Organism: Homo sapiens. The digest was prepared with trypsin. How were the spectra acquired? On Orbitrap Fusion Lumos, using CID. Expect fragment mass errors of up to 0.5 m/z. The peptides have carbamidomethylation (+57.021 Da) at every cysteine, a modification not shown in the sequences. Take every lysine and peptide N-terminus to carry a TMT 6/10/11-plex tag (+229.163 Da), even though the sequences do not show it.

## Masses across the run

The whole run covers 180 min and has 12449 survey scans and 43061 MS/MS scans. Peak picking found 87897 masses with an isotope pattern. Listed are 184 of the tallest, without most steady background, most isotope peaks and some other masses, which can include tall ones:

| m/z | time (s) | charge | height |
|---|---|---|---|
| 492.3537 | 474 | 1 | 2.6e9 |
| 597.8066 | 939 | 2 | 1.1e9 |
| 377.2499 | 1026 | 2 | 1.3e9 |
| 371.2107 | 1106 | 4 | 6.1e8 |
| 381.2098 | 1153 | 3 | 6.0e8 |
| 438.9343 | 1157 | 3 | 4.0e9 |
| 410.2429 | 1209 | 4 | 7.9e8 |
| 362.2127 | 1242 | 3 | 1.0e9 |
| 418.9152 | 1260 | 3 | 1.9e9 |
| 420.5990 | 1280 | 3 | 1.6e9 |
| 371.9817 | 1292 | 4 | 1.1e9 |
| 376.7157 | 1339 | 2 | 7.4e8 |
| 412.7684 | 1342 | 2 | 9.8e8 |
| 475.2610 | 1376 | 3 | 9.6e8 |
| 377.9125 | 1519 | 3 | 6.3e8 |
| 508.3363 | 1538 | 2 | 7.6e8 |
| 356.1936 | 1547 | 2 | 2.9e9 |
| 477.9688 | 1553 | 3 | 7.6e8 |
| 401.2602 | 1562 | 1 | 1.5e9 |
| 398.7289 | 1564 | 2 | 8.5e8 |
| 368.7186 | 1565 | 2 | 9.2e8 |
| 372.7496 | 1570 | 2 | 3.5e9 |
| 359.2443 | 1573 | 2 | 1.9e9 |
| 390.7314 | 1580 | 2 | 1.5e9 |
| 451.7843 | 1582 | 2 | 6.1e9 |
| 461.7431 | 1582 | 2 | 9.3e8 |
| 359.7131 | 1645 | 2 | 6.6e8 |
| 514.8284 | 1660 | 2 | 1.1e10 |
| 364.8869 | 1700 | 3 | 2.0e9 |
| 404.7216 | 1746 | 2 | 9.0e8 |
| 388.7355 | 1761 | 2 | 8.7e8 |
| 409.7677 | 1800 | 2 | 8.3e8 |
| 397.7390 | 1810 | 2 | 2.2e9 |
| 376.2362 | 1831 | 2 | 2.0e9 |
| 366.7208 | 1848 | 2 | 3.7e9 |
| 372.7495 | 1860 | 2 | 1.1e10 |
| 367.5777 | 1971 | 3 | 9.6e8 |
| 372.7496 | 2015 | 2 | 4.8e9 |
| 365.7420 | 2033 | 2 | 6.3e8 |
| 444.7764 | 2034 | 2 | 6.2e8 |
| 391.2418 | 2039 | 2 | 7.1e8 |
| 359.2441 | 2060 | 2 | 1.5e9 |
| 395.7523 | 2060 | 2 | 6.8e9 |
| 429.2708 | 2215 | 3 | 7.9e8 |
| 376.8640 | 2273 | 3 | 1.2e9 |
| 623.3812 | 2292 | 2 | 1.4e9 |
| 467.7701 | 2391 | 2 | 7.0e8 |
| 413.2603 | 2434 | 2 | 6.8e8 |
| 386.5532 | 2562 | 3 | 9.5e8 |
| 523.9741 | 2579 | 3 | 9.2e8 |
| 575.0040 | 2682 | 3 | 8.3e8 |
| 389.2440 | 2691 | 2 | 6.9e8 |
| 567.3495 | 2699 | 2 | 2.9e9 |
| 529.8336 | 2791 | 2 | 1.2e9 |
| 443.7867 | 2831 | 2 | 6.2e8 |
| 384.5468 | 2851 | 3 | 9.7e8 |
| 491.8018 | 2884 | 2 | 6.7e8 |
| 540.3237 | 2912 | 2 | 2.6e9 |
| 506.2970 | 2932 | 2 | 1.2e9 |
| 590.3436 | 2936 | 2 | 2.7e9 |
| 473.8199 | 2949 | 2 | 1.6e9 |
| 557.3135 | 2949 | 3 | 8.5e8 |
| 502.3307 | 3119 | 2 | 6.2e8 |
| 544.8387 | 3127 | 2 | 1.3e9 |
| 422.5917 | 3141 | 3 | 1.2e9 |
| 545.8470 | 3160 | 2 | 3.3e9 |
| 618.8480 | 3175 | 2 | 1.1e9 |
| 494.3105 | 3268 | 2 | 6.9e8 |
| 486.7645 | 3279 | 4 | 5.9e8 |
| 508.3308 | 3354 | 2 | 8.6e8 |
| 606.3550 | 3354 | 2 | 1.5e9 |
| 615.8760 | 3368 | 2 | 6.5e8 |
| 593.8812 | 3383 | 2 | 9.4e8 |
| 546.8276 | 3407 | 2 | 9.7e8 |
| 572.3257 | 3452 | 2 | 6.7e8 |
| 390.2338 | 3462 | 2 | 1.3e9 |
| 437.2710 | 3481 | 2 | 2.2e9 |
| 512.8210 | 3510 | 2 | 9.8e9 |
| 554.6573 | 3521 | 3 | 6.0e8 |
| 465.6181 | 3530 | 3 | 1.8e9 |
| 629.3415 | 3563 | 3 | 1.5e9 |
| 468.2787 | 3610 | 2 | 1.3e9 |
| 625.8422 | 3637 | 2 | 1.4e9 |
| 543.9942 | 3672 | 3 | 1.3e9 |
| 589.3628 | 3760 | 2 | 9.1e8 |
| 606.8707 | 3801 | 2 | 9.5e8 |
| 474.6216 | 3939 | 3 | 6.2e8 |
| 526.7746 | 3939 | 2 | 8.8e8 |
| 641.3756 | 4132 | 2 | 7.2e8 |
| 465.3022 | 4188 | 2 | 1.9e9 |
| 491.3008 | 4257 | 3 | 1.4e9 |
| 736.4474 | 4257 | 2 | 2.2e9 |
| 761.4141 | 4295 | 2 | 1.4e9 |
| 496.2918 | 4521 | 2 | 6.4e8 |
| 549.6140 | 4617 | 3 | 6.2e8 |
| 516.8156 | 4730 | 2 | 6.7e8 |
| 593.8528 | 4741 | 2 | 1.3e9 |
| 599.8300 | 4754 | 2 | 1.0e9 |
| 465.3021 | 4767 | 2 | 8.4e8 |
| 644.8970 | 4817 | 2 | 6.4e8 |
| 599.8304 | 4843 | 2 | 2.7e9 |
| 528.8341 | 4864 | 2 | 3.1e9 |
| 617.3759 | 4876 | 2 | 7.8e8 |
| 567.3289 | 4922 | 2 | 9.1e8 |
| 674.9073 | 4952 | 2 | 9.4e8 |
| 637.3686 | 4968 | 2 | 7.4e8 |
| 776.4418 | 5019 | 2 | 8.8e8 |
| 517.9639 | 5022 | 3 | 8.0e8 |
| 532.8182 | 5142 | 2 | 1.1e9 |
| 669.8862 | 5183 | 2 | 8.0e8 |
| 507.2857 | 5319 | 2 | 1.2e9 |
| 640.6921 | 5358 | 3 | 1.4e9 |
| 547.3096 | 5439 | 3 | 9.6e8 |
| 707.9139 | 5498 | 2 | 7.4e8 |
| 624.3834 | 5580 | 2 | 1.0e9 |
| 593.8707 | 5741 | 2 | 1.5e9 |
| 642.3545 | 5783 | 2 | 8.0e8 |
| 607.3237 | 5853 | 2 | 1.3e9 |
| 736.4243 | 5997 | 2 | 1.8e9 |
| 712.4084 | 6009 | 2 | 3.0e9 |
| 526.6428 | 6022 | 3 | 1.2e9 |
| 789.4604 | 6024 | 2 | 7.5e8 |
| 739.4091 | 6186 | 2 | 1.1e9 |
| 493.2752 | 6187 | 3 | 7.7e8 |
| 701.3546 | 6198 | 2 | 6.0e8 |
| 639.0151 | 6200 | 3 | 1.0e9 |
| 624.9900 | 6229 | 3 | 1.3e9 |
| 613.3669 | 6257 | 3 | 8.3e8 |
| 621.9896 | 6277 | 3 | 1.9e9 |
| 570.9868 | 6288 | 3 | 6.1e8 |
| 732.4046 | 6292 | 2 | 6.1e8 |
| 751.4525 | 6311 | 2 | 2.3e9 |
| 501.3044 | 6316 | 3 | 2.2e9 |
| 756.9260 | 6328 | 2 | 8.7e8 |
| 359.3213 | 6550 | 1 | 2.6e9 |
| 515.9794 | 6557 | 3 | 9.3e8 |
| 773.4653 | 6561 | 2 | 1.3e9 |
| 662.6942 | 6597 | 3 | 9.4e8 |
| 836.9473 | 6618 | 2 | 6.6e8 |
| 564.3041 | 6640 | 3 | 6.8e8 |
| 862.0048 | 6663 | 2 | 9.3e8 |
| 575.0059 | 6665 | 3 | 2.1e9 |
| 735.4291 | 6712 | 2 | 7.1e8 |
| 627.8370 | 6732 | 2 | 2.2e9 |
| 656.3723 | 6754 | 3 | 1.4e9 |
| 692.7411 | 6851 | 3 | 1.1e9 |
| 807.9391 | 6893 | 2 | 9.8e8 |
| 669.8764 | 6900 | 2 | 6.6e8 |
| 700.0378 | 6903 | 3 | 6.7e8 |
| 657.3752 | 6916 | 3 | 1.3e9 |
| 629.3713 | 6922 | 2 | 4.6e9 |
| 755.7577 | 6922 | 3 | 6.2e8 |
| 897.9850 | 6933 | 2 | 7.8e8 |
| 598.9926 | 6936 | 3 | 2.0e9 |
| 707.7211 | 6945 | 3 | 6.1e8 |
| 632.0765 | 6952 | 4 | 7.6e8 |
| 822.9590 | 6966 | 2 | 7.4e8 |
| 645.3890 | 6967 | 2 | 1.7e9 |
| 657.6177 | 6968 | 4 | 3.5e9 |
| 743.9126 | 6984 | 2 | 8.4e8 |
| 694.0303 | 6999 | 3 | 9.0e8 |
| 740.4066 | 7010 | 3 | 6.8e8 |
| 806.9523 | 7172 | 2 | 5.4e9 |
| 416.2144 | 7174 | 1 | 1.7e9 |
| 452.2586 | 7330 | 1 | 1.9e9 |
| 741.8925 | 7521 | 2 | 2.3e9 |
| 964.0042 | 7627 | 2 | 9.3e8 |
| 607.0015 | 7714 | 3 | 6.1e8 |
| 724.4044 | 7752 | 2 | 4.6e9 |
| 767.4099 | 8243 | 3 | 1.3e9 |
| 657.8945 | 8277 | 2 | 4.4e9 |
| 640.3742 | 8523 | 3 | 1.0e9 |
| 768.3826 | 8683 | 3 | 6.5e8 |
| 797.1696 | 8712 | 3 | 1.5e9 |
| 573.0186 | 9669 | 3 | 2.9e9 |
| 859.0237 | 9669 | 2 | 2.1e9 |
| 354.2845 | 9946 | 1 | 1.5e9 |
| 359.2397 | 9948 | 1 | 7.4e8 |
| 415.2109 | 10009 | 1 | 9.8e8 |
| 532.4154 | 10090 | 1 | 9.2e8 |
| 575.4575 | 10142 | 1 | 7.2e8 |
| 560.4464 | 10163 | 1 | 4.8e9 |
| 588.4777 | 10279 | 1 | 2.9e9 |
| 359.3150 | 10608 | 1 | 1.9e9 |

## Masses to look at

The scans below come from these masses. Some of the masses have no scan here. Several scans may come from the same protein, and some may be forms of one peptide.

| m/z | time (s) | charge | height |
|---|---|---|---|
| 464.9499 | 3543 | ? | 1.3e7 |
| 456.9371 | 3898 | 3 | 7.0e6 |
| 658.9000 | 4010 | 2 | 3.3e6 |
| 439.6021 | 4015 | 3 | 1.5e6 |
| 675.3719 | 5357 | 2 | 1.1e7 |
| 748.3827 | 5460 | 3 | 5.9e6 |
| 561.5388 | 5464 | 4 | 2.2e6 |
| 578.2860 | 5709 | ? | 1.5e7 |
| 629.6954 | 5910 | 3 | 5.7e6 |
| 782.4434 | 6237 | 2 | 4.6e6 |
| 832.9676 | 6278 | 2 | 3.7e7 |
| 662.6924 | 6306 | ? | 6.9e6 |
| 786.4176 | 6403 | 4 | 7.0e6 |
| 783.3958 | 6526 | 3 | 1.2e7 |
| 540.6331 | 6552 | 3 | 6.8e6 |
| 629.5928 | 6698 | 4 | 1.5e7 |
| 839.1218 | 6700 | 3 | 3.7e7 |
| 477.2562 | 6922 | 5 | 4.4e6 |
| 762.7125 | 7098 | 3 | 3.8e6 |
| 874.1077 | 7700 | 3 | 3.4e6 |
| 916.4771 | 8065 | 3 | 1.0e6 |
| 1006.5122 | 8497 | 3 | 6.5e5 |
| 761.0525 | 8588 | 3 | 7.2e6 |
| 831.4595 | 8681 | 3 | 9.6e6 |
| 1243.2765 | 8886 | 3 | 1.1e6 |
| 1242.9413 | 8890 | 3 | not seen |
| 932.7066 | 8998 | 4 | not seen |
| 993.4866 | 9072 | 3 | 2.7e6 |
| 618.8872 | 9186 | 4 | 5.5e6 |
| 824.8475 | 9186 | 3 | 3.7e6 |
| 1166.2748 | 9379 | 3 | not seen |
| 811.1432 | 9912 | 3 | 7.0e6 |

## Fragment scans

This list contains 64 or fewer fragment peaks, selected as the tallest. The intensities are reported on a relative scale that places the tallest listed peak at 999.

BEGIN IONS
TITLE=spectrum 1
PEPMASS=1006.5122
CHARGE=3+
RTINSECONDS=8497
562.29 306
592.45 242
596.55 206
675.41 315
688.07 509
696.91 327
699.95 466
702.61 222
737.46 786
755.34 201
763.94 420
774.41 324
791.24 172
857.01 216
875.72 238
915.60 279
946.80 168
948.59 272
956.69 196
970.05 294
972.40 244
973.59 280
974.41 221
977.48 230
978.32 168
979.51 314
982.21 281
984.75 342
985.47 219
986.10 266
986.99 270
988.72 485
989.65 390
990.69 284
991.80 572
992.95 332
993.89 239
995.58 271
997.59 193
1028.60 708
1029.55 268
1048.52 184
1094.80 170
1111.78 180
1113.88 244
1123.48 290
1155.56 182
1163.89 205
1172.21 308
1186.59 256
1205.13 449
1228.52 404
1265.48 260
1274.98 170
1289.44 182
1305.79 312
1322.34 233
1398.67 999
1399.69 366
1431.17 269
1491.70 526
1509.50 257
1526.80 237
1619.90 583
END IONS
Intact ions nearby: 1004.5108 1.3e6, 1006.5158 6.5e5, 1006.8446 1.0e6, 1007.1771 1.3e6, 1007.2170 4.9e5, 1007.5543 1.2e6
Fragment assignments:
562.29 → y6
596.55 → b8^2+
675.41 → y7
699.95 → y14^2+
763.94 → y15^2+
774.41 → y8
857.01 → y17^2+
915.60 → b6
995.58 → y19^2+
1028.60 → b7
1172.21 → b19^2+
1186.59 → y12
1228.52 → b20^2+
1305.79 → b9
1398.67 → y14
1399.69 → y14 M+1
1491.70 → b11
1526.80 → y15
1619.90 → b12
Top hit: SLNLEEIYNSVQPDPESVVLGTDGGR (confidence 0.90)
Protein: SEC23-interacting protein (SEC23IP, Q9Y6Y8)

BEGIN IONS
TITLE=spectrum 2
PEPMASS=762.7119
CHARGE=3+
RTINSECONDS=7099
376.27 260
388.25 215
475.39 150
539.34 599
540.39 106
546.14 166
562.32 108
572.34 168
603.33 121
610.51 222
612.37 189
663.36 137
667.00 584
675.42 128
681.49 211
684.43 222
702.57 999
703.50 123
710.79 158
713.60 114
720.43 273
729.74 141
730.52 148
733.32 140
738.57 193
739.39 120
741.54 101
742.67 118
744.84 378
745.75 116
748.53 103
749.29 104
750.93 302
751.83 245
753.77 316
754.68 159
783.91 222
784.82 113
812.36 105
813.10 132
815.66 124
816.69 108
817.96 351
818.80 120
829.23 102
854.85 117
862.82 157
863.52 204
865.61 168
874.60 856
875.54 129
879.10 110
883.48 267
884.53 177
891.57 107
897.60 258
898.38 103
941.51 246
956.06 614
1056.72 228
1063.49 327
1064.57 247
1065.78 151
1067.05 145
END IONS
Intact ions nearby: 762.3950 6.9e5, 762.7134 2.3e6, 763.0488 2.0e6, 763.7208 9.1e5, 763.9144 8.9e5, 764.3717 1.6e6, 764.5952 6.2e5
Fragment assignments:
388.25 → y4
475.39 → y5
562.32 → y6
663.36 → y7
667.00 → b10^2+
702.57 → b11^2+
720.43 → y8
748.53 → y14^2+
783.91 → b12^2+
812.36 → b13^2+
883.48 → y9
884.53 → y9 M+1
1056.72 → b19^2+
Top hit: TSDSGNWIEIAYGTSSGGVR (confidence 0.90)
Protein: SH3KBP1-binding protein 1 (SHKBP1, Q8TBC3)

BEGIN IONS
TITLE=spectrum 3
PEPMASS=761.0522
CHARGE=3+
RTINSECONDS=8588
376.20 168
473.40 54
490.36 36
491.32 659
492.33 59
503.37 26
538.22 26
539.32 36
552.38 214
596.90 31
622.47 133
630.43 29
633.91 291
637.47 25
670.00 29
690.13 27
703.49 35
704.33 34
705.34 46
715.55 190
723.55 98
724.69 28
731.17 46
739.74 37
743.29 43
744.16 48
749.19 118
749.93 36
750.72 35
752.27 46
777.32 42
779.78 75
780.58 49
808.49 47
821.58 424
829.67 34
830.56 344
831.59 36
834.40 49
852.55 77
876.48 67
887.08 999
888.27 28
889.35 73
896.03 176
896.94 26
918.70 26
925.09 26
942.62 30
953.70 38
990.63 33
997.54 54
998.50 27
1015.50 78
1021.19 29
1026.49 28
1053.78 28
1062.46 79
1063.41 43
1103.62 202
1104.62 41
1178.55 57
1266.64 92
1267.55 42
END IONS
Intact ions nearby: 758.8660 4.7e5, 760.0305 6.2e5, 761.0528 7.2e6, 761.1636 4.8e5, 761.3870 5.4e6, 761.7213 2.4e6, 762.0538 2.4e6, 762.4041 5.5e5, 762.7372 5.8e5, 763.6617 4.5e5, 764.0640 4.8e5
Fragment assignments:
376.20 → y1
491.32 → y2
492.33 → y2 M+1
552.38 → b8^2+
622.47 → y3
630.43 → b4
633.91 → b9^2+
703.49 → y9^2+
705.34 → y4-18
715.55 → b10^2+
723.55 → y4
724.69 → y4 M+1
777.32 → b5
821.58 → b12-18^2+
830.56 → b12^2+
834.40 → y5-18
852.55 → y5
876.48 → b6
887.08 → b13-18^2+
896.03 → b13^2+
990.63 → b7
997.54 → y6-18
1015.50 → y6
1103.62 → b8
1104.62 → b8 M+1
1178.55 → y7
1266.64 → b9
1267.55 → b9 M+1
Top hit: AAEEFVNIYYETMDK (confidence 0.99)
Protein: NTF2-related export protein 2 (NXT2, Q9NPJ8)

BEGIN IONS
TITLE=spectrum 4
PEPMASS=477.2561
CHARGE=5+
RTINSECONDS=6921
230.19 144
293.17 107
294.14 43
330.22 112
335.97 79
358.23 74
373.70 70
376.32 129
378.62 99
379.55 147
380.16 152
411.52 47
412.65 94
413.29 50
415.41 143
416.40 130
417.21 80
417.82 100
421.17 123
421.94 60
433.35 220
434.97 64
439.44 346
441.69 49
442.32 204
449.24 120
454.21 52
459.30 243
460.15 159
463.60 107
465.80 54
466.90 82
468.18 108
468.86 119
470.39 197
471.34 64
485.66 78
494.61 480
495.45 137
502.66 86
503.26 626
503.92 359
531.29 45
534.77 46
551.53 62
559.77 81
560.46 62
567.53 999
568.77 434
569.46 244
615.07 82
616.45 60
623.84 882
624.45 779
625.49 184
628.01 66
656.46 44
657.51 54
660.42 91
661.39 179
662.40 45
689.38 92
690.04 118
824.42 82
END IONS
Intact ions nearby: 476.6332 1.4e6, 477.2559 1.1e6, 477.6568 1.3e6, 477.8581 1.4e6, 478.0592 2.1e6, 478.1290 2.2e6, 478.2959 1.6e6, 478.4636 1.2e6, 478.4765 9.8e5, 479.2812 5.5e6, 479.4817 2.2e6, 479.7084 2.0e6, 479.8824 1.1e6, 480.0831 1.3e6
Fragment assignments:
358.23 → a1
439.44 → y7^2+
503.26 → y8^2+
531.29 → y4-17
567.53 → b7^2+
615.07 → b8-18^2+
623.84 → b8^2+ or y15^3+
689.38 → b9^2+
690.04 → y11^2+
824.42 → b5-17
Top hit: RQDVLYELMQTEVHHVR (confidence 0.85); alternatively other (confidence 0.15)
Protein: Rho guanine nucleotide exchange factor 18 (ARHGEF18, Q6ZSZ5)

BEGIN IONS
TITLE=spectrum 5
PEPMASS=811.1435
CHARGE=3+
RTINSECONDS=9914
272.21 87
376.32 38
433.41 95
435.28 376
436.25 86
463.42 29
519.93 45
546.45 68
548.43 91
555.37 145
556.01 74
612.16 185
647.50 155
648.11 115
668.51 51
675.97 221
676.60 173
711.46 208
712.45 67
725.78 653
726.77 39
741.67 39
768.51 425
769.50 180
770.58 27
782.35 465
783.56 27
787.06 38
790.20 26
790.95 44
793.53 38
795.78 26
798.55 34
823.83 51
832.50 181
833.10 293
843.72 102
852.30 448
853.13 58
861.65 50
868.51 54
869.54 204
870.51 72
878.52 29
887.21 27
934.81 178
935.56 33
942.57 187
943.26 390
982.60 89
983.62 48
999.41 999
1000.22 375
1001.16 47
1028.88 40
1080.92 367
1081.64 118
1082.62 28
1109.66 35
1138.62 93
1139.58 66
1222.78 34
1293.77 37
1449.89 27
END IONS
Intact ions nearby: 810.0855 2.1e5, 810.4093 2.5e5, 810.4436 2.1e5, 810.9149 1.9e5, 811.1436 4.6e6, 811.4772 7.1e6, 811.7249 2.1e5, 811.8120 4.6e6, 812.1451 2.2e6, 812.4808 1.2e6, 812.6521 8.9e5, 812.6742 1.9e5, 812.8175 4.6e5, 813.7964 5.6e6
Fragment assignments:
272.21 → y2
435.28 → y3
436.25 → y3 M+1
548.43 → y4
555.37 → b3
612.16 → b10^2+
647.50 → b11^2+
668.51 → b4
675.97 → b12^2+
711.46 → y5
712.45 → y5 M+1
725.78 → b13^2+
768.51 → y6
769.50 → y6 M+1
782.35 → b14^2+ or y15^2+
832.50 → b15^2+
852.30 → b16-18^2+
868.51 → b6
869.54 → y7
870.51 → y7 M+1
942.57 → b17^2+
982.60 → y8
983.62 → y8 M+1
999.41 → b18^2+
1080.92 → b19^2+
1081.64 → y9
1082.62 → y9 M+1
1109.66 → b9
1138.62 → y10
1139.58 → y10 M+1
1222.78 → b10
1293.77 → b11
1449.89 → b13
Top hit: VEPISLGLALAGVLTGYIYPR (confidence 0.99)
Protein: Torsin-1A (TOR1A, O14656)

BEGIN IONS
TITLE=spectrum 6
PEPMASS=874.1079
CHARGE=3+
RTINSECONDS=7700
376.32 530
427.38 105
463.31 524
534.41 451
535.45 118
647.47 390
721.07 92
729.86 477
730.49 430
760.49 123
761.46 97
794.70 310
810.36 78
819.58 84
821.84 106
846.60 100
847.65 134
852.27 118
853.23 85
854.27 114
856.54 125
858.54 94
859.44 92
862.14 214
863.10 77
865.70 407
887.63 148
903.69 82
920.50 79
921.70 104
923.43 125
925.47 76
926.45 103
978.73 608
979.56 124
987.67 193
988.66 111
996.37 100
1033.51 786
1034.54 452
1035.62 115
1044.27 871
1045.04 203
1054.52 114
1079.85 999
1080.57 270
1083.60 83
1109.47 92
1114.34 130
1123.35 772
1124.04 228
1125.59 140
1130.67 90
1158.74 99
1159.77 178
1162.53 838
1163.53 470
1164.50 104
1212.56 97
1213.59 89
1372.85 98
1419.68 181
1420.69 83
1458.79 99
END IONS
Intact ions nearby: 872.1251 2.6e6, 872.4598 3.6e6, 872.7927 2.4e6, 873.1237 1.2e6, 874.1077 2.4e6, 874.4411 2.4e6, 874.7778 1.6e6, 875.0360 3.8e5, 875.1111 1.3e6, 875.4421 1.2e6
Fragment assignments:
376.32 → y1
463.31 → y2
534.41 → y3
535.45 → y3 M+1
647.47 → y4
721.07 → y12-18^2+
729.86 → y12^2+
760.49 → y5
794.70 → y13^2+
847.65 → y6
887.63 → b13^2+
920.50 → b5
978.73 → b15-18^2+
987.67 → b15^2+
1033.51 → b6
1034.54 → b6 M+1
1044.27 → b16^2+
1079.85 → b17^2+
1123.35 → b18^2+
1162.53 → b7
1163.53 → b7 M+1
1419.68 → b9
1420.69 → b9 M+1
1458.79 → y12
Top hit: ENWCTIEPCPDAASLLASK (confidence 0.99)
Protein: A-kinase anchor protein 13 (AKAP13, Q12802)

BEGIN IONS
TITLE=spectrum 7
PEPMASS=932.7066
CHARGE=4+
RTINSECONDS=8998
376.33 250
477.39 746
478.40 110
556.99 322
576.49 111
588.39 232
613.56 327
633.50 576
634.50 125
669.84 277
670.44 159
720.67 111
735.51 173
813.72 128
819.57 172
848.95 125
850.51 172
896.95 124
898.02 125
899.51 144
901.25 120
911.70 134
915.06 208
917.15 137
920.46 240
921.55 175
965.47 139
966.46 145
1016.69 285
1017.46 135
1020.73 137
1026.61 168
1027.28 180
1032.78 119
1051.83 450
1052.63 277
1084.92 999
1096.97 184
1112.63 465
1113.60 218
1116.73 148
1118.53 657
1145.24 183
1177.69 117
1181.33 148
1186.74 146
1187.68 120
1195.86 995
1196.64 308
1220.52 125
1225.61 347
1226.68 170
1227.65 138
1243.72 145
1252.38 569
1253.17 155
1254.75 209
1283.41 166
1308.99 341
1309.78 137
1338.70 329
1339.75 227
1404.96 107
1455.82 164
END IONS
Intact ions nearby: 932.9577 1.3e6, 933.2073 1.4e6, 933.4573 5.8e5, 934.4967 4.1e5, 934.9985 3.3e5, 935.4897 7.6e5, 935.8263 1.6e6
Fragment assignments:
376.33 → y1
477.39 → y2
478.40 → y2 M+1
556.99 → b8^2+
576.49 → y3
588.39 → b4
613.56 → b9^2+
633.50 → y4
634.50 → y4 M+1
735.51 → b5
819.57 → y5
848.95 → y13^2+
850.51 → b6
899.51 → b14^2+
920.46 → y6
921.55 → y6 M+1
965.47 → b7
1016.69 → b16^2+
1051.83 → b17^2+
1112.63 → b8
1113.60 → b8 M+1
1116.73 → b18^2+
1145.24 → y18^2+
1181.33 → b19^2+
1186.74 → y19-18^2+
1195.86 → y19^2+
1225.61 → b9
1226.68 → b9 M+1
1252.38 → y20^2+
1254.75 → b20^2+
1283.41 → b21^2+
1308.99 → y21^2+
1338.70 → b10
1339.75 → b10 M+1
1404.96 → b23^2+
Top hit: SGTIFDN[Deamidated]FLITNDEAYAEEFGNETWGVTK (confidence 0.98)
Protein: Calreticulin (CALR, P27797)

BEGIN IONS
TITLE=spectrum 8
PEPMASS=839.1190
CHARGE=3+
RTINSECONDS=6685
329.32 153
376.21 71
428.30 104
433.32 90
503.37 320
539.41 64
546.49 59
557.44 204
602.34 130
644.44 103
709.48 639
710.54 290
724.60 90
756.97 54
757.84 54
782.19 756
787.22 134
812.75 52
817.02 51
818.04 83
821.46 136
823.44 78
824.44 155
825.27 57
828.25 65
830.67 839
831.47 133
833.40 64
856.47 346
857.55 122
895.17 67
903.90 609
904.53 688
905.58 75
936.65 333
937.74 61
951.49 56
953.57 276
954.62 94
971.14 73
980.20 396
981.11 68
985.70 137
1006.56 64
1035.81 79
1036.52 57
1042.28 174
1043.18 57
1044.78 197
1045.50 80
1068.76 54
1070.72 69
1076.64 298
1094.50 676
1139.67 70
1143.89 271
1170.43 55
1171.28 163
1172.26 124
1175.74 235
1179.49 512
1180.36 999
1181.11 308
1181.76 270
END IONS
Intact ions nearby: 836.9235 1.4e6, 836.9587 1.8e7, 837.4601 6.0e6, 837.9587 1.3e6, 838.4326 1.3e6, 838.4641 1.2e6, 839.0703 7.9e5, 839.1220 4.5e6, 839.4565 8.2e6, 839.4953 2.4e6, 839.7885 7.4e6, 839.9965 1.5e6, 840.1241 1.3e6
Fragment assignments:
329.32 → b1
376.21 → y1
428.30 → b2
433.32 → y2
539.41 → b3-18
546.49 → y3
557.44 → b3
644.44 → b4
709.48 → y4
710.54 → y4 M+1
724.60 → b9^2+
756.97 → y9^2+
782.19 → b10^2+
821.46 → y10-18^2+
824.44 → y5
825.27 → y5 M+1
830.67 → y10^2+
856.47 → b6
857.55 → b6 M+1
895.17 → b12-18^2+
903.90 → b12^2+
936.65 → y12^2+
953.57 → y6
954.62 → y6 M+1
971.14 → y13-18^2+
980.20 → y13^2+
985.70 → b13^2+
1042.28 → b14^2+
1044.78 → y14^2+
1070.72 → b15^2+
1094.50 → y15^2+
Top hit: VVESPDFSKDEDYLGK (confidence 0.99)
Protein: SEC23-interacting protein (SEC23IP, Q9Y6Y8)

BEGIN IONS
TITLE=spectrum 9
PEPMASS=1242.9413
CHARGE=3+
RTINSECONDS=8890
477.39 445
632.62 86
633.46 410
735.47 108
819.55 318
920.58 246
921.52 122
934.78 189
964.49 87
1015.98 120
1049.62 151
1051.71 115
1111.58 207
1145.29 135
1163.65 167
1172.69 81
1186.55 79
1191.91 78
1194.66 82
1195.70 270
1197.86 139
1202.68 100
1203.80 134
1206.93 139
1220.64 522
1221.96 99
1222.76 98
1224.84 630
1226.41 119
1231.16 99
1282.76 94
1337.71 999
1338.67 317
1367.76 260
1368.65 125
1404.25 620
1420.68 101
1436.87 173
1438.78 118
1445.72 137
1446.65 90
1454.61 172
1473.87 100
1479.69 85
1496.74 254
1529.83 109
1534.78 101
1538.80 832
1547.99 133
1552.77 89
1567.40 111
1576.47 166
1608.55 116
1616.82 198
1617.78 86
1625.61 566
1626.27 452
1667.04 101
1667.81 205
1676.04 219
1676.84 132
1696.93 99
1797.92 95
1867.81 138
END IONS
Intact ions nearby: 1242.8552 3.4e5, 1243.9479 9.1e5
Against scan 7, this peptide measures about 1.00 Da lighter. The peaks in common include scan 7's b5, b17^2+, y2, y4, y5, y6, y18^2+ and y19^2+.
Fragment assignments:
477.39 → y2
633.46 → y4
735.47 → b5
819.55 → y5
920.58 → y6
921.52 → y6 M+1
934.78 → b15^2+
964.49 → b7
1015.98 → b16^2+
1049.62 → y7
1051.71 → b17^2+
1111.58 → b8
1145.29 → y18^2+
1163.65 → y8
1186.55 → y19-18^2+
1195.70 → y19^2+
1202.68 → y9-18
1220.64 → y9
1224.84 → b9
1282.76 → b21^2+
1337.71 → b10
1338.67 → b10 M+1
1367.76 → y10
1368.65 → y10 M+1
1404.25 → b23^2+
1438.78 → b11
1445.72 → b24-18^2+
1454.61 → b24^2+
1479.69 → y11-17
1496.74 → y11 or y24^2+
1534.78 → b12-18
1538.80 → b25-18^2+
1547.99 → b25^2+
1552.77 → b12
1567.40 → b26-18^2+
1576.47 → b26^2+
1616.82 → b27-18^2+
1625.61 → b27^2+
1696.93 → y13
Top hit: SGTIFDNFLITNDEAYAEEFGNETWGVTK (confidence 0.99)
Protein: Calreticulin (CALR, P27797)

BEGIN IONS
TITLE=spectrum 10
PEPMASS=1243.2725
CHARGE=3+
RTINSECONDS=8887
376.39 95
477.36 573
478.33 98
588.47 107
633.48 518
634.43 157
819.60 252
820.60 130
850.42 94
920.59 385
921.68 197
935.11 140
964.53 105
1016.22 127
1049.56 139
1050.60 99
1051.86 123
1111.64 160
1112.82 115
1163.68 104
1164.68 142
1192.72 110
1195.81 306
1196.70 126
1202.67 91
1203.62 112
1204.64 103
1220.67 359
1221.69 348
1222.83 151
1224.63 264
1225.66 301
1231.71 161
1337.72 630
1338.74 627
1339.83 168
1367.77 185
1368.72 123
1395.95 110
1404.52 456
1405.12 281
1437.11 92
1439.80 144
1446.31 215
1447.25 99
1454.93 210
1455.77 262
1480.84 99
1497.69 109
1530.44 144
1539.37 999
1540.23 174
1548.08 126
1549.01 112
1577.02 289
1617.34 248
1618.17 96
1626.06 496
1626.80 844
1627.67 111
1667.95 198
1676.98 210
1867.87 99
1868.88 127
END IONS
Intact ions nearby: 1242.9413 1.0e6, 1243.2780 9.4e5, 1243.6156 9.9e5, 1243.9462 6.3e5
Same neutral mass as scan 7, in a different charge state, but 2 min earlier. A modification may sit on another residue here, which would move the fragments between the two sites. Shared peaks include scan 7's b17^2+, b23^2+, y1, y2, y4, y5, y6 and y19^2+.
Fragment assignments:
376.39 → y1
477.36 → y2
478.33 → y2 M+1
588.47 → b4
633.48 → y4
634.43 → y4 M+1
819.60 → y5
820.60 → y5 M+1
850.42 → b6
920.59 → y6
921.68 → y6 M+1
964.53 → b7
1016.22 → b16^2+
1049.56 → y7
1050.60 → y7 M+1
1051.86 → b17^2+
1111.64 → b8
1112.82 → b8 M+1
1164.68 → y8
1195.81 → y19^2+
1203.62 → y9-18
1221.69 → y9
1222.83 → y9 M+1
1224.63 → b9
1337.72 → b10
1338.74 → b10 M+1
1368.72 → y10
1404.52 → b23^2+
1439.80 → y23^2+
1446.31 → b24-18^2+
1480.84 → y11-17
1497.69 → y11
1539.37 → b25-18^2+
1577.02 → b26^2+
1617.34 → b27-18^2+
1626.06 → b27^2+
1626.80 → y12
1627.67 → y12 M+1
1667.95 → b13 or b28-18^2+
1676.98 → b28^2+
1867.87 → b15
1868.88 → b15 M+1
Top hit: SGTIFDNFLITNDEAYAEEFGN[Deamidated]ETWGVTK (confidence 0.70); alternatively SGTIFDNFLITN[Deamidated]DEAYAEEFGNETWGVTK (confidence 0.10); alternatively other (confidence 0.20)
Protein: Calreticulin (CALR, P27797), if the peptide is right

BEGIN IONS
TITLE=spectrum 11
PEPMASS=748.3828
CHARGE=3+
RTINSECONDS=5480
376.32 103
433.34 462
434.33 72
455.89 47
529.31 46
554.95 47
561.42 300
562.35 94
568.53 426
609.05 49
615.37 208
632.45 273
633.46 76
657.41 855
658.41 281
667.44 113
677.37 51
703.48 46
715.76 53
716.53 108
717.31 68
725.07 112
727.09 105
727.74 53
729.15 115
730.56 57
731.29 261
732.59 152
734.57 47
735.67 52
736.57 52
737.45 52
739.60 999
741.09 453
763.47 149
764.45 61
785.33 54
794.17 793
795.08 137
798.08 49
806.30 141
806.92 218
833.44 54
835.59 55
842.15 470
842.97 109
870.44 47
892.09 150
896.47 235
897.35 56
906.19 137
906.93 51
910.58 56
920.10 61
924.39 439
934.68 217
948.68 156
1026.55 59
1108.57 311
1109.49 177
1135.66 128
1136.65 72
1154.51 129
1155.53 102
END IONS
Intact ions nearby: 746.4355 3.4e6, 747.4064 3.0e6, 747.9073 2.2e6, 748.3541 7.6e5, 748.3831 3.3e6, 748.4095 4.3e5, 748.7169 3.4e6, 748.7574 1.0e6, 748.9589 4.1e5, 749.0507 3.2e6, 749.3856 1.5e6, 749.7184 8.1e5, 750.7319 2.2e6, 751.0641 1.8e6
Fragment assignments:
376.32 → y1
433.34 → y2
434.33 → y2 M+1
455.89 → y6^2+
529.31 → b3
554.95 → b8^2+
561.42 → y3
562.35 → y3 M+1
568.53 → y8^2+
615.37 → y4-17
632.45 → y4
633.46 → y4 M+1
657.41 → b4
658.41 → b4 M+1
667.44 → b10^2+
737.45 → b5-17
741.09 → b11^2+
763.47 → y5
764.45 → y5 M+1
794.17 → y12^2+
806.30 → b12^2+
842.15 → b13^2+
906.19 → b14^2+
910.58 → y6
934.68 → b15^2+
948.68 → b7
1108.57 → b8
1109.49 → b8 M+1
1135.66 → y8
1136.65 → y8 M+1
Top hit: SPDQPPPCPQFMAQGK (confidence 0.99)
Protein: Isoform Gamma of Paxillin (PXN, P49023-3)

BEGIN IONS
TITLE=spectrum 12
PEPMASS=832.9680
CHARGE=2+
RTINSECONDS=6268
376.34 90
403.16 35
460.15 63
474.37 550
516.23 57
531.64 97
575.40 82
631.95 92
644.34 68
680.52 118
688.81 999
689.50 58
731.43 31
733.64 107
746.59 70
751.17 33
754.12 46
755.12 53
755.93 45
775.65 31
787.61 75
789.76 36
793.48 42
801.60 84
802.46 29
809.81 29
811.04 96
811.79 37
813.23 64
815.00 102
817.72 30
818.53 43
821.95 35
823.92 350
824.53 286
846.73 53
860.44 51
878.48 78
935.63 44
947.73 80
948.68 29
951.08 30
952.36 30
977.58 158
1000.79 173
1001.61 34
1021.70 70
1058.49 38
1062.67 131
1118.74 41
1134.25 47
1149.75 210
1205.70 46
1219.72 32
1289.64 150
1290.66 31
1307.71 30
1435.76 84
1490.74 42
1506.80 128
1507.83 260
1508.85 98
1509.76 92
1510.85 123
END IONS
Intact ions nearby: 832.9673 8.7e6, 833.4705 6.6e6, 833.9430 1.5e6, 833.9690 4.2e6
Fragment assignments:
376.34 → y1
460.15 → b2
644.34 → b4
688.81 → y4
731.43 → b5
787.61 → y5
823.92 → parent-18^2+
860.44 → b6-18
878.48 → b6
977.58 → b7
1021.70 → y7
1205.70 → y9
1289.64 → b10
1290.66 → b10 M+1
Top hit: DDALSFVPSQK (confidence 0.98)
Protein: A-kinase anchor protein 13 (AKAP13, Q12802)

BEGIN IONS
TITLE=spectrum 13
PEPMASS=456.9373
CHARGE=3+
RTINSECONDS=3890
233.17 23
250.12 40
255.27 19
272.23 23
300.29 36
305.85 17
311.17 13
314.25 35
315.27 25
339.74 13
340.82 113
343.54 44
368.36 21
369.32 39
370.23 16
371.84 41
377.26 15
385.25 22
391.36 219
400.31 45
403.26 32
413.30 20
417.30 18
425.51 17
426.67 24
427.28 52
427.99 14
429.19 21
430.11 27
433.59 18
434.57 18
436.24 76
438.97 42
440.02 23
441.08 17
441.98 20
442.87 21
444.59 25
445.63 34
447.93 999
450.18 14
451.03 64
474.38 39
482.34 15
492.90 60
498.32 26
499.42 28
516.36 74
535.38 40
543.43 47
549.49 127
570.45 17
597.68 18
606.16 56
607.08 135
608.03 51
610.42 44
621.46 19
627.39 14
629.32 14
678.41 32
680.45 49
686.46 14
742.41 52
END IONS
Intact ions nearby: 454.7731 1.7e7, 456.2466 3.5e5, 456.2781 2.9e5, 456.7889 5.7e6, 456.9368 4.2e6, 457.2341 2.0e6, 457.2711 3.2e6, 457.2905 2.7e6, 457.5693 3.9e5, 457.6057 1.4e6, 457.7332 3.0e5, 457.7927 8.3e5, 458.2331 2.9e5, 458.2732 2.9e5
Fragment assignments:
272.23 → y2
385.25 → y3
499.42 → b2
516.36 → y4
549.49 → b7^2+
742.41 → y6
Top hit: IRQPEMIPR (confidence 0.99)
Protein: MORC family CW-type zinc finger protein 3 (MORC3, Q14149)

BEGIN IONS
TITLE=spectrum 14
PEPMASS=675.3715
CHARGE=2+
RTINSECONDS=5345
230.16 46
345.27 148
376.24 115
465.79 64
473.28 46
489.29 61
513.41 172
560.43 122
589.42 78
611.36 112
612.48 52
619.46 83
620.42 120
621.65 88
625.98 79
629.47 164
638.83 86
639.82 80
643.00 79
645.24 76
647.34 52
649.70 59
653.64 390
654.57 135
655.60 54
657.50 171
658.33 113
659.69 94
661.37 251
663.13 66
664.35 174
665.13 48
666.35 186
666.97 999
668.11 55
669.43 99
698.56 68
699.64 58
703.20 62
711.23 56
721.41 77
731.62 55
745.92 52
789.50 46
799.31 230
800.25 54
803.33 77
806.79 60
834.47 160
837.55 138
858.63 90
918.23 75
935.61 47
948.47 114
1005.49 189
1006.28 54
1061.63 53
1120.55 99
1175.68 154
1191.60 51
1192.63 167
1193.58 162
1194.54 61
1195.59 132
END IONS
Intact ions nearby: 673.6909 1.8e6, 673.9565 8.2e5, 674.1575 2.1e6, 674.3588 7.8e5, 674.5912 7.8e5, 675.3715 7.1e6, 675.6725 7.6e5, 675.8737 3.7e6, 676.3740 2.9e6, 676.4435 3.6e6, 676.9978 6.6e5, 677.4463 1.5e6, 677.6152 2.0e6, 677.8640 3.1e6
Fragment assignments:
345.27 → b1
620.42 → b3
629.47 → y5
666.35 → parent-18^2+
721.41 → b4
834.47 → b5
858.63 → y7
948.47 → b6
1005.49 → y8
1061.63 → b7
1175.68 → b8
Top hit: DFQTINLNR (confidence 0.99)
Protein: BTB/POZ domain-containing protein KCTD3 (KCTD3, Q9Y597)

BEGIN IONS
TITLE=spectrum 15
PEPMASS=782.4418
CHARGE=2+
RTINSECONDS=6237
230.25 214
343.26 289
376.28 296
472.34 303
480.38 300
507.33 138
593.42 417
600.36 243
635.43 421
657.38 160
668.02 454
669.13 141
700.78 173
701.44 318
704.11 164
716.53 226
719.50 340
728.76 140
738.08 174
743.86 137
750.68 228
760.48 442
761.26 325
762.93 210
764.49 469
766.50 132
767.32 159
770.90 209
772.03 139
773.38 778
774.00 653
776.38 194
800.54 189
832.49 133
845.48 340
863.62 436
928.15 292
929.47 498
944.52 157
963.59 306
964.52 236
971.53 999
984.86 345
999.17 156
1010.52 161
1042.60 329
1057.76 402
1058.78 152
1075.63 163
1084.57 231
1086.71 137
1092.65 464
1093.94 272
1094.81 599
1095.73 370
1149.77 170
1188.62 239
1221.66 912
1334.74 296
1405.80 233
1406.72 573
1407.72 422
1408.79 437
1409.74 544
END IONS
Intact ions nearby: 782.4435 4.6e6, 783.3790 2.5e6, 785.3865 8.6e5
Fragment assignments:
343.26 → b1
376.28 → y1
472.34 → b2
507.33 → y2
600.36 → b3
635.43 → y3
701.44 → b4
764.49 → y4
773.38 → parent-18^2+
800.54 → b5
863.62 → y5
929.47 → b6
1057.76 → b7
1058.78 → b7 M+1
1075.63 → y7-17
1092.65 → y7
1188.62 → b8
1221.66 → y8
Top hit: LEQTVEQMK (confidence 0.99)
Protein: Calcium-binding and coiled-coil domain-containing protein 2 (CALCOCO2, Q13137)

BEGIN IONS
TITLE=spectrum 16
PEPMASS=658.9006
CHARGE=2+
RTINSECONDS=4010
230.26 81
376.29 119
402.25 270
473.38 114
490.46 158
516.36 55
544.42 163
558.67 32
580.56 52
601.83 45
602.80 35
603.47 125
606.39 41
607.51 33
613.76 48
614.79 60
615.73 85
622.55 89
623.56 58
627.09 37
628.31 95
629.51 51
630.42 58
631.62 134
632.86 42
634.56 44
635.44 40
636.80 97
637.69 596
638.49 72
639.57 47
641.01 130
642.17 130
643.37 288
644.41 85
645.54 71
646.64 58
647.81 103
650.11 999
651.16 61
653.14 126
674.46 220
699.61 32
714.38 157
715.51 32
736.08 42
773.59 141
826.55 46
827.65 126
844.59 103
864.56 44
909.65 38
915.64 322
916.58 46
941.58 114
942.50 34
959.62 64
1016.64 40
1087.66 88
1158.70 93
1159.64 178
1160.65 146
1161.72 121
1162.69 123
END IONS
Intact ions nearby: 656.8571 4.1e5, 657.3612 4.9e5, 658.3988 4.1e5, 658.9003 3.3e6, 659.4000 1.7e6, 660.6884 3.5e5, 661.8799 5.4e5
Fragment assignments:
376.29 → y1
402.25 → b2
473.38 → b3 or y2-17
490.46 → y2
544.42 → b4
603.47 → y3
643.37 → b5
644.41 → b5 M+1
650.11 → parent-18^2+
674.46 → y4
714.38 → b6
715.51 → b6 M+1
773.59 → y5
826.55 → y6-18
827.65 → b7 or y6-17
844.59 → y6
915.64 → y7
916.58 → y7 M+1
941.58 → b8
942.50 → b8 M+1
Top hit: GDAAVALNK (confidence 0.99)
Protein: Ras-related protein Rab-17 (RAB17, Q9H0T7)

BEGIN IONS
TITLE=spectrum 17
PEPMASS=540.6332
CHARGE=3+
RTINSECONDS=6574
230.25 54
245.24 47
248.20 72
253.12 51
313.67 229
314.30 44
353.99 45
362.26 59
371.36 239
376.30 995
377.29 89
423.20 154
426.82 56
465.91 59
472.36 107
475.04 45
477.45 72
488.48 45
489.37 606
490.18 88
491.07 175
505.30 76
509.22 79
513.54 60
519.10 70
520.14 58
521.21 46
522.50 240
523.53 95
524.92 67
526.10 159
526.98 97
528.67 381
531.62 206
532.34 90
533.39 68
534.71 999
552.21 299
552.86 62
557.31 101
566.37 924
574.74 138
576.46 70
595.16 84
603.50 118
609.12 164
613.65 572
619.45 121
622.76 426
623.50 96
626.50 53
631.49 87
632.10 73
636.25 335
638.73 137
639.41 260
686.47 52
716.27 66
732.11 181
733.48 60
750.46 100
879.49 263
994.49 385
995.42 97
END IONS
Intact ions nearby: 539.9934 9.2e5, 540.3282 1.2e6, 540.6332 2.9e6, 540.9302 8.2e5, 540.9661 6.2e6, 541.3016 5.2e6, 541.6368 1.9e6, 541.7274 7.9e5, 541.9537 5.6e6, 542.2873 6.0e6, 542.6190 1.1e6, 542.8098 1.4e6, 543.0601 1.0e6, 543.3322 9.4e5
Fragment assignments:
245.24 → y2^2+
362.26 → y4-18^2+
371.36 → y4^2+
376.30 → y1
377.29 → y1 M+1
472.36 → b2
489.37 → y2
490.18 → y2 M+1
534.71 → parent-18^3+
557.31 → b7-18^2+
566.37 → b7^2+
574.74 → y7^2+
619.45 → b3
622.76 → b8^2+
626.50 → y3
639.41 → y8^2+
750.46 → b4
879.49 → b5
994.49 → b6
995.42 → b6 M+1
Top hit: IEFMEDHIK (confidence 0.99)
Protein: Coiled-coil domain-containing protein 186 (CCDC186, Q7Z3E2)

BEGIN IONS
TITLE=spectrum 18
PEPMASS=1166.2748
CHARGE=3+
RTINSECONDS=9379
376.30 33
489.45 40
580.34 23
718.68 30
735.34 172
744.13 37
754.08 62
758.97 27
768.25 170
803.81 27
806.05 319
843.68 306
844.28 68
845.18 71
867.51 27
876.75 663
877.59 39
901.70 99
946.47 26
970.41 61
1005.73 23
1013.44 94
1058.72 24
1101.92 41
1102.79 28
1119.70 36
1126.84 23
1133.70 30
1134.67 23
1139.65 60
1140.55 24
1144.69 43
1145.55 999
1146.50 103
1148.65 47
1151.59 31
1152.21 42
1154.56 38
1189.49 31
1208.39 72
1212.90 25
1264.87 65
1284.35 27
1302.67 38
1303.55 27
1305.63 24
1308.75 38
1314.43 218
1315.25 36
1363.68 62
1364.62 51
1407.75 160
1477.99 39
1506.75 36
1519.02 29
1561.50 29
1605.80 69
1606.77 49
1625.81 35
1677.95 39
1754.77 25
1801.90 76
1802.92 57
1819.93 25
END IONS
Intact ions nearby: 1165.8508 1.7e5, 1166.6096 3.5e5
Fragment assignments:
376.30 → y1
489.45 → y2
735.34 → a5
876.75 → b6
877.59 → b6 M+1
901.70 → b15-18^2+
946.47 → y15^2+
1058.72 → b19-18^2+
1119.70 → y7
1363.68 → y9
1364.62 → y9 M+1
1407.75 → a11
1506.75 → b12
1561.50 → b27^2+
1605.80 → b13
1606.77 → b13 M+1
1677.95 → y13
1819.93 → b15
Top hit: VLASYLETAEEAVTLGGSLDENCQEVLK (confidence 0.90)
Protein: Pleckstrin homology domain-containing family M member 1 (PLEKHM1, Q9Y4G2)

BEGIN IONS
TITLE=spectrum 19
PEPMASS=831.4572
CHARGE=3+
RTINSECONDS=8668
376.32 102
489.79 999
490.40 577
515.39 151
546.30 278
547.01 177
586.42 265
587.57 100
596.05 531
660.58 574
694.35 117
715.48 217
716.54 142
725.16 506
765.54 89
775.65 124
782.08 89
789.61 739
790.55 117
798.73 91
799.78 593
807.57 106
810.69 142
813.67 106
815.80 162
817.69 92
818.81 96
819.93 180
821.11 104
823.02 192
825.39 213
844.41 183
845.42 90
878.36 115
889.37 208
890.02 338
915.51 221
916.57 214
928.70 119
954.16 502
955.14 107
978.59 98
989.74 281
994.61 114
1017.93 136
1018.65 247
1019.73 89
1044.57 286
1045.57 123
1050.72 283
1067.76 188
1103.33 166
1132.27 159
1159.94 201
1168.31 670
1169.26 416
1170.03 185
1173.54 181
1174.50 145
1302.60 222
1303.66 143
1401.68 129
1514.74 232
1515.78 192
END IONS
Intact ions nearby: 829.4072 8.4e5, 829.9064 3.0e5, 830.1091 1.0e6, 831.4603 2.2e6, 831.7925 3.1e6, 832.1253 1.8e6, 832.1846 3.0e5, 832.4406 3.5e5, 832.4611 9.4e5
Fragment assignments:
489.79 → b4^2+
515.39 → y5
546.30 → b5^2+
586.42 → y6
596.05 → b6^2+
660.58 → b7^2+
715.48 → y7
725.16 → b8^2+
789.61 → b9^2+
844.41 → y8
845.42 → y8 M+1
889.37 → b11^2+
915.51 → y9
954.16 → b12^2+
978.59 → b4
989.74 → b13^2+
1017.93 → b14^2+
1044.57 → y10
1045.57 → y10 M+1
1050.72 → y17^2+
1067.76 → b15^2+
1103.33 → b16^2+
1159.94 → b17^2+
1173.54 → y11
1174.50 → y11 M+1
1302.60 → y12
1303.66 → y12 M+1
1401.68 → y13
1514.74 → y14
1515.78 → y14 M+1
Top hit: YLKDLVEEEAEEAGVALR (confidence 0.99)
Protein: Interleukin-1 receptor-associated kinase 1 (IRAK1, P51617)

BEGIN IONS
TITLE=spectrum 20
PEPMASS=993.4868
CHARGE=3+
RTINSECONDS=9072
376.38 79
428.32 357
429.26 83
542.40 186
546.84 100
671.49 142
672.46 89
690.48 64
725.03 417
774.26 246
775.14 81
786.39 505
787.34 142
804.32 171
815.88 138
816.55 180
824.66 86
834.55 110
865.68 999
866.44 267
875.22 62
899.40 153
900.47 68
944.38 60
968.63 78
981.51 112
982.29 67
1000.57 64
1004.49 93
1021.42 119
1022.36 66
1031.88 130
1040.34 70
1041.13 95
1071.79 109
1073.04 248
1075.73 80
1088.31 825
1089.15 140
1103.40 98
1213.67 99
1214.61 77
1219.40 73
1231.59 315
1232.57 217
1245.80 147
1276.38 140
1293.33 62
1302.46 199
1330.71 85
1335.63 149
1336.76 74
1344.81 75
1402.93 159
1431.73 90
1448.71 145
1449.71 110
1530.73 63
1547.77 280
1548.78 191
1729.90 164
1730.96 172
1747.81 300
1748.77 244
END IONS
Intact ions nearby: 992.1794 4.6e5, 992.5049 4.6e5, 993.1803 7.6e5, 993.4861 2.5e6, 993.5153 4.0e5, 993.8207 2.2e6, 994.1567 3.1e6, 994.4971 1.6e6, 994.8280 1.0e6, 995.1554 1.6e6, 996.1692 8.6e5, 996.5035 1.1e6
Fragment assignments:
428.32 → y4
429.26 → y4 M+1
542.40 → y5
546.84 → b8^2+
671.49 → y6
725.03 → b11^2+
774.26 → b12^2+
786.39 → y7
787.34 → y7 M+1
815.88 → b13-18^2+
865.68 → b14-18^2+
899.40 → y8
900.47 → y8 M+1
944.38 → y17^2+
1000.57 → y9
1021.42 → b7
1022.36 → b7 M+1
1088.31 → b18-18^2+
1213.67 → y11-18
1219.40 → b20^2+
1231.59 → y11
1232.57 → y11 M+1
1276.38 → b21^2+
1330.71 → y12
1335.63 → b10
1336.76 → b10 M+1
1402.93 → b24^2+
1431.73 → y13
1448.71 → b11
1449.71 → b11 M+1
1530.73 → y14
1547.77 → b12
1548.78 → b12 M+1
1729.90 → b14-18
1730.96 → b14-18 M+1
1747.81 → b14
1748.77 → b14 M+1
Top hit: DAIMETMADQIVTVCATLDENPGVR (confidence 0.99)
Protein: Syntaxin-binding protein 3 (STXBP3, O00186)

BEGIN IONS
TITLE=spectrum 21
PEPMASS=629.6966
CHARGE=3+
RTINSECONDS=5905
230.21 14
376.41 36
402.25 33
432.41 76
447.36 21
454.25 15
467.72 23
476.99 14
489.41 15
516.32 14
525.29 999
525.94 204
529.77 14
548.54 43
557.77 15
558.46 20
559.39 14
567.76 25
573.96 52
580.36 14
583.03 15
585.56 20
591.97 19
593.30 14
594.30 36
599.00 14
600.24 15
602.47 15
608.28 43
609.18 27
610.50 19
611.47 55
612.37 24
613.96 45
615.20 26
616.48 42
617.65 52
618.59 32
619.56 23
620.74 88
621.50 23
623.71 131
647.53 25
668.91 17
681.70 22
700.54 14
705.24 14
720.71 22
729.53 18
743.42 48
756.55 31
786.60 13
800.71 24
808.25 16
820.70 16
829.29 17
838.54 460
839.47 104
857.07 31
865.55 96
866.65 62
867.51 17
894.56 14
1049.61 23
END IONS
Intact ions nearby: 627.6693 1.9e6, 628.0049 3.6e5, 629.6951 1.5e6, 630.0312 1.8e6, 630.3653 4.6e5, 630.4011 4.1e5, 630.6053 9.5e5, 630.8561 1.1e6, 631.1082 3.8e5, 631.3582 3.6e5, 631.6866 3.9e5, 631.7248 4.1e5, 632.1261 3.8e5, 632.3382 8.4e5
Fragment assignments:
402.25 → y3
432.41 → b3^2+
525.29 → b5^2+
573.96 → b6^2+
623.71 → parent-18^3+
743.42 → b9^2+
800.71 → b10^2+
838.54 → y7
839.47 → y7 M+1
857.07 → b11^2+
1049.61 → b5
Top hit: KFEADPLPENIR (confidence 0.99)
Protein: Phosphatidylinositol 4-kinase type 2-beta (PI4K2B, Q8TCG2)

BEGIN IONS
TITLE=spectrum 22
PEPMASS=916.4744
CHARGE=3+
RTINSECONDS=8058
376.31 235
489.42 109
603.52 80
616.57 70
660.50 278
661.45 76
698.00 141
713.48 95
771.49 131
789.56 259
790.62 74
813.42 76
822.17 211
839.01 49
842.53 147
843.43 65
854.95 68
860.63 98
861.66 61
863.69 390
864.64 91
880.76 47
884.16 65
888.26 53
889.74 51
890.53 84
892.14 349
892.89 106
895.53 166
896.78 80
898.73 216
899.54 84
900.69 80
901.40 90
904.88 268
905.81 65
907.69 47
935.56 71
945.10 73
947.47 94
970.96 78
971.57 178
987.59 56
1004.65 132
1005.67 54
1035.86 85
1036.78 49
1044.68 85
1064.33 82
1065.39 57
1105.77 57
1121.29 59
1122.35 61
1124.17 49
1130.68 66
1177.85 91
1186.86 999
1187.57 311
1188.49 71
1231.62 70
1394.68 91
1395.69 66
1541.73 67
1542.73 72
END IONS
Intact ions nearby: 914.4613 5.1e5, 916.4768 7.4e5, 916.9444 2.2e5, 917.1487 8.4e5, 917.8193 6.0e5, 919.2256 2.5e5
Fragment assignments:
376.31 → y1
489.42 → y2
603.52 → y3
660.50 → y4
661.45 → y4 M+1
698.00 → b10^2+
713.48 → b5
771.49 → b11^2+ or y5-18
789.56 → y5
790.62 → y5 M+1
822.17 → b12^2+
842.53 → y6-18
843.43 → y6-18 M+1
860.63 → y6
861.66 → y6 M+1
863.69 → b13-18^2+
888.26 → y14^2+
892.14 → b14-18^2+
901.40 → b14^2+
935.56 → b15-18^2+
947.47 → y7
987.59 → y8-17
1004.65 → y8
1005.67 → y8 M+1
1044.68 → b17^2+
1064.33 → b18-18^2+
1105.77 → y9
1177.85 → b20-18^2+
1186.86 → b20^2+
1231.62 → b9
1394.68 → b10
1395.69 → b10 M+1
1541.73 → b11
1542.73 → b11 M+1
Top hit: ALALDPYEEYFTTGSAEGNIK (confidence 0.99)
Protein: DmX-like protein 2 (DMXL2, Q8TDJ6)

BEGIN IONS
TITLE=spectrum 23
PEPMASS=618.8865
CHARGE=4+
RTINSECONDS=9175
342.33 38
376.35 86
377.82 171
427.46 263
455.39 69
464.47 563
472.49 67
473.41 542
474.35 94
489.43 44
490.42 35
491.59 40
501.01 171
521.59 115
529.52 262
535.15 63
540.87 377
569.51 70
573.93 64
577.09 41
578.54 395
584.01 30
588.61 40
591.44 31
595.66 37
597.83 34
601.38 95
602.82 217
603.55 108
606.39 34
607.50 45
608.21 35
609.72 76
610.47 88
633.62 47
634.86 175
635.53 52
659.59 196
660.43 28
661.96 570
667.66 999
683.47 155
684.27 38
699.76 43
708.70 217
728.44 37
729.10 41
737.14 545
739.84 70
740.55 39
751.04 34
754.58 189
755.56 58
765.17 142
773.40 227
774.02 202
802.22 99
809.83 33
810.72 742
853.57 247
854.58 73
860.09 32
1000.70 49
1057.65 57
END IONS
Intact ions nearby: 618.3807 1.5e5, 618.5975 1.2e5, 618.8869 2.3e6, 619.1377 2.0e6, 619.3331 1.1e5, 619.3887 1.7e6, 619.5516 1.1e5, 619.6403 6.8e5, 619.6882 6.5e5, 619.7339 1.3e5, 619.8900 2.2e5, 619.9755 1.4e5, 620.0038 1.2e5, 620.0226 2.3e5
Fragment assignments:
376.35 → y1
377.82 → b5^2+
427.46 → b6^2+
464.47 → y4^2+
473.41 → y2
474.35 → y2 M+1
501.01 → b7^2+
521.59 → y5^2+
529.52 → b8^2+
540.87 → y10^3+
569.51 → b3
578.54 → y6^2+
602.82 → b9^2+
634.86 → y7^2+
659.59 → b10^2+
683.47 → b4
684.27 → b4 M+1
708.70 → y8^2+
737.14 → y9^2+
754.58 → b5
755.56 → b5 M+1
773.40 → b12^2+
810.72 → y10^2+
853.57 → b6
854.58 → b6 M+1
860.09 → y11^2+
1057.65 → b8
Top hit: IILNAVFGFINNPKPK (confidence 0.99)
Protein: Torsin-1A (TOR1A, O14656)

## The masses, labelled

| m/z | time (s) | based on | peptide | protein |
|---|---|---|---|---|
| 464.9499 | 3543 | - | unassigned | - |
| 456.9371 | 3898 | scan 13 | IRQPEMIPR | MORC3 |
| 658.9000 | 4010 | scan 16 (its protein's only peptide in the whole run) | GDAAVALNK | RAB17 (rests on one peptide) |
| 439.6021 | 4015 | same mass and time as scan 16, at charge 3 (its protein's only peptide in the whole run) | GDAAVALNK | RAB17 (rests on one peptide) |
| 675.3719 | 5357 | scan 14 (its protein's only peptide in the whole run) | DFQTINLNR | KCTD3 (rests on one peptide) |
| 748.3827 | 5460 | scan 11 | SPDQPPPCPQFMAQGK | PXN |
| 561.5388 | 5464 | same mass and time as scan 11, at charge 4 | SPDQPPPCPQFMAQGK | PXN |
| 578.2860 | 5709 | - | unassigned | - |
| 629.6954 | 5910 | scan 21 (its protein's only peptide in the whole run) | KFEADPLPENIR | PI4K2B (rests on one peptide) |
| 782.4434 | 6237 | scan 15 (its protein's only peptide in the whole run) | LEQTVEQMK | CALCOCO2 (rests on one peptide) |
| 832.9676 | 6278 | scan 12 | DDALSFVPSQK | AKAP13 |
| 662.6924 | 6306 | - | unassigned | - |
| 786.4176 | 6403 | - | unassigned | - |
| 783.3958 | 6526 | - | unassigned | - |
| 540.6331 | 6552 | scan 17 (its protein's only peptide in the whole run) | IEFMEDHIK | CCDC186 (rests on one peptide) |
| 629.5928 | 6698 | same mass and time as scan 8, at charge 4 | VVESPDFSKDEDYLGK | SEC23IP |
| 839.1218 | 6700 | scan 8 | VVESPDFSKDEDYLGK | SEC23IP |
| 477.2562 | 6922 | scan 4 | RQDVLYELMQTEVHHVR | ARHGEF18 |
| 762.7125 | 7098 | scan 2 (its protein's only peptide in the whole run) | TSDSGNWIEIAYGTSSGGVR | SHKBP1 (rests on one peptide) |
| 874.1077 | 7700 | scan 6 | ENWCTIEPCPDAASLLASK | AKAP13 |
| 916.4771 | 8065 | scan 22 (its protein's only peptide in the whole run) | ALALDPYEEYFTTGSAEGNIK | DMXL2 (rests on one peptide) |
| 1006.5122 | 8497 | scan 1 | SLNLEEIYNSVQPDPESVVLGTDGGR | SEC23IP |
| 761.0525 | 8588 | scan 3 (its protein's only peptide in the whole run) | AAEEFVNIYYETMDK | NXT2 (rests on one peptide) |
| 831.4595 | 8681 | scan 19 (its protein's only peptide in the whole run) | YLKDLVEEEAEEAGVALR | IRAK1 (rests on one peptide) |
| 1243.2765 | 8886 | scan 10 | SGTIFDNFLITNDEAYAEEFGN[Deamidated]ETWGVTK (uncertain) | CALR, if the peptide is right |
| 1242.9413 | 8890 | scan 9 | SGTIFDNFLITNDEAYAEEFGNETWGVTK | CALR |
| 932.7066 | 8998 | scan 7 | SGTIFDN[Deamidated]FLITNDEAYAEEFGNETWGVTK | CALR |
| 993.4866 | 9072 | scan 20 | DAIMETMADQIVTVCATLDENPGVR | STXBP3 |
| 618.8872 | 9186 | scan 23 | IILNAVFGFINNPKPK | TOR1A |
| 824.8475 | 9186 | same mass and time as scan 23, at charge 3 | IILNAVFGFINNPKPK | TOR1A |
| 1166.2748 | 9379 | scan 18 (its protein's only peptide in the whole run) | VLASYLETAEEAVTLGGSLDENCQEVLK | PLEKHM1 (rests on one peptide) |
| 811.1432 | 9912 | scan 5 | VEPISLGLALAGVLTGYIYPR | TOR1A |

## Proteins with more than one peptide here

- Scans 1 and 8: 2 peptides of SEC23-interacting protein (SEC23IP, Q9Y6Y8). These scans cover residues 293-318 and 923-938 of its 1000 residues.
- Scans 5 and 23: 2 peptides of Torsin-1A (TOR1A, O14656). These scans cover residues 21-41 and 78-93 of its 332 residues.
- Scans 6 and 12: 2 peptides of A-kinase anchor protein 13 (AKAP13, Q12802). These scans cover residues 799-809 and 1391-1409 of its 2813 residues.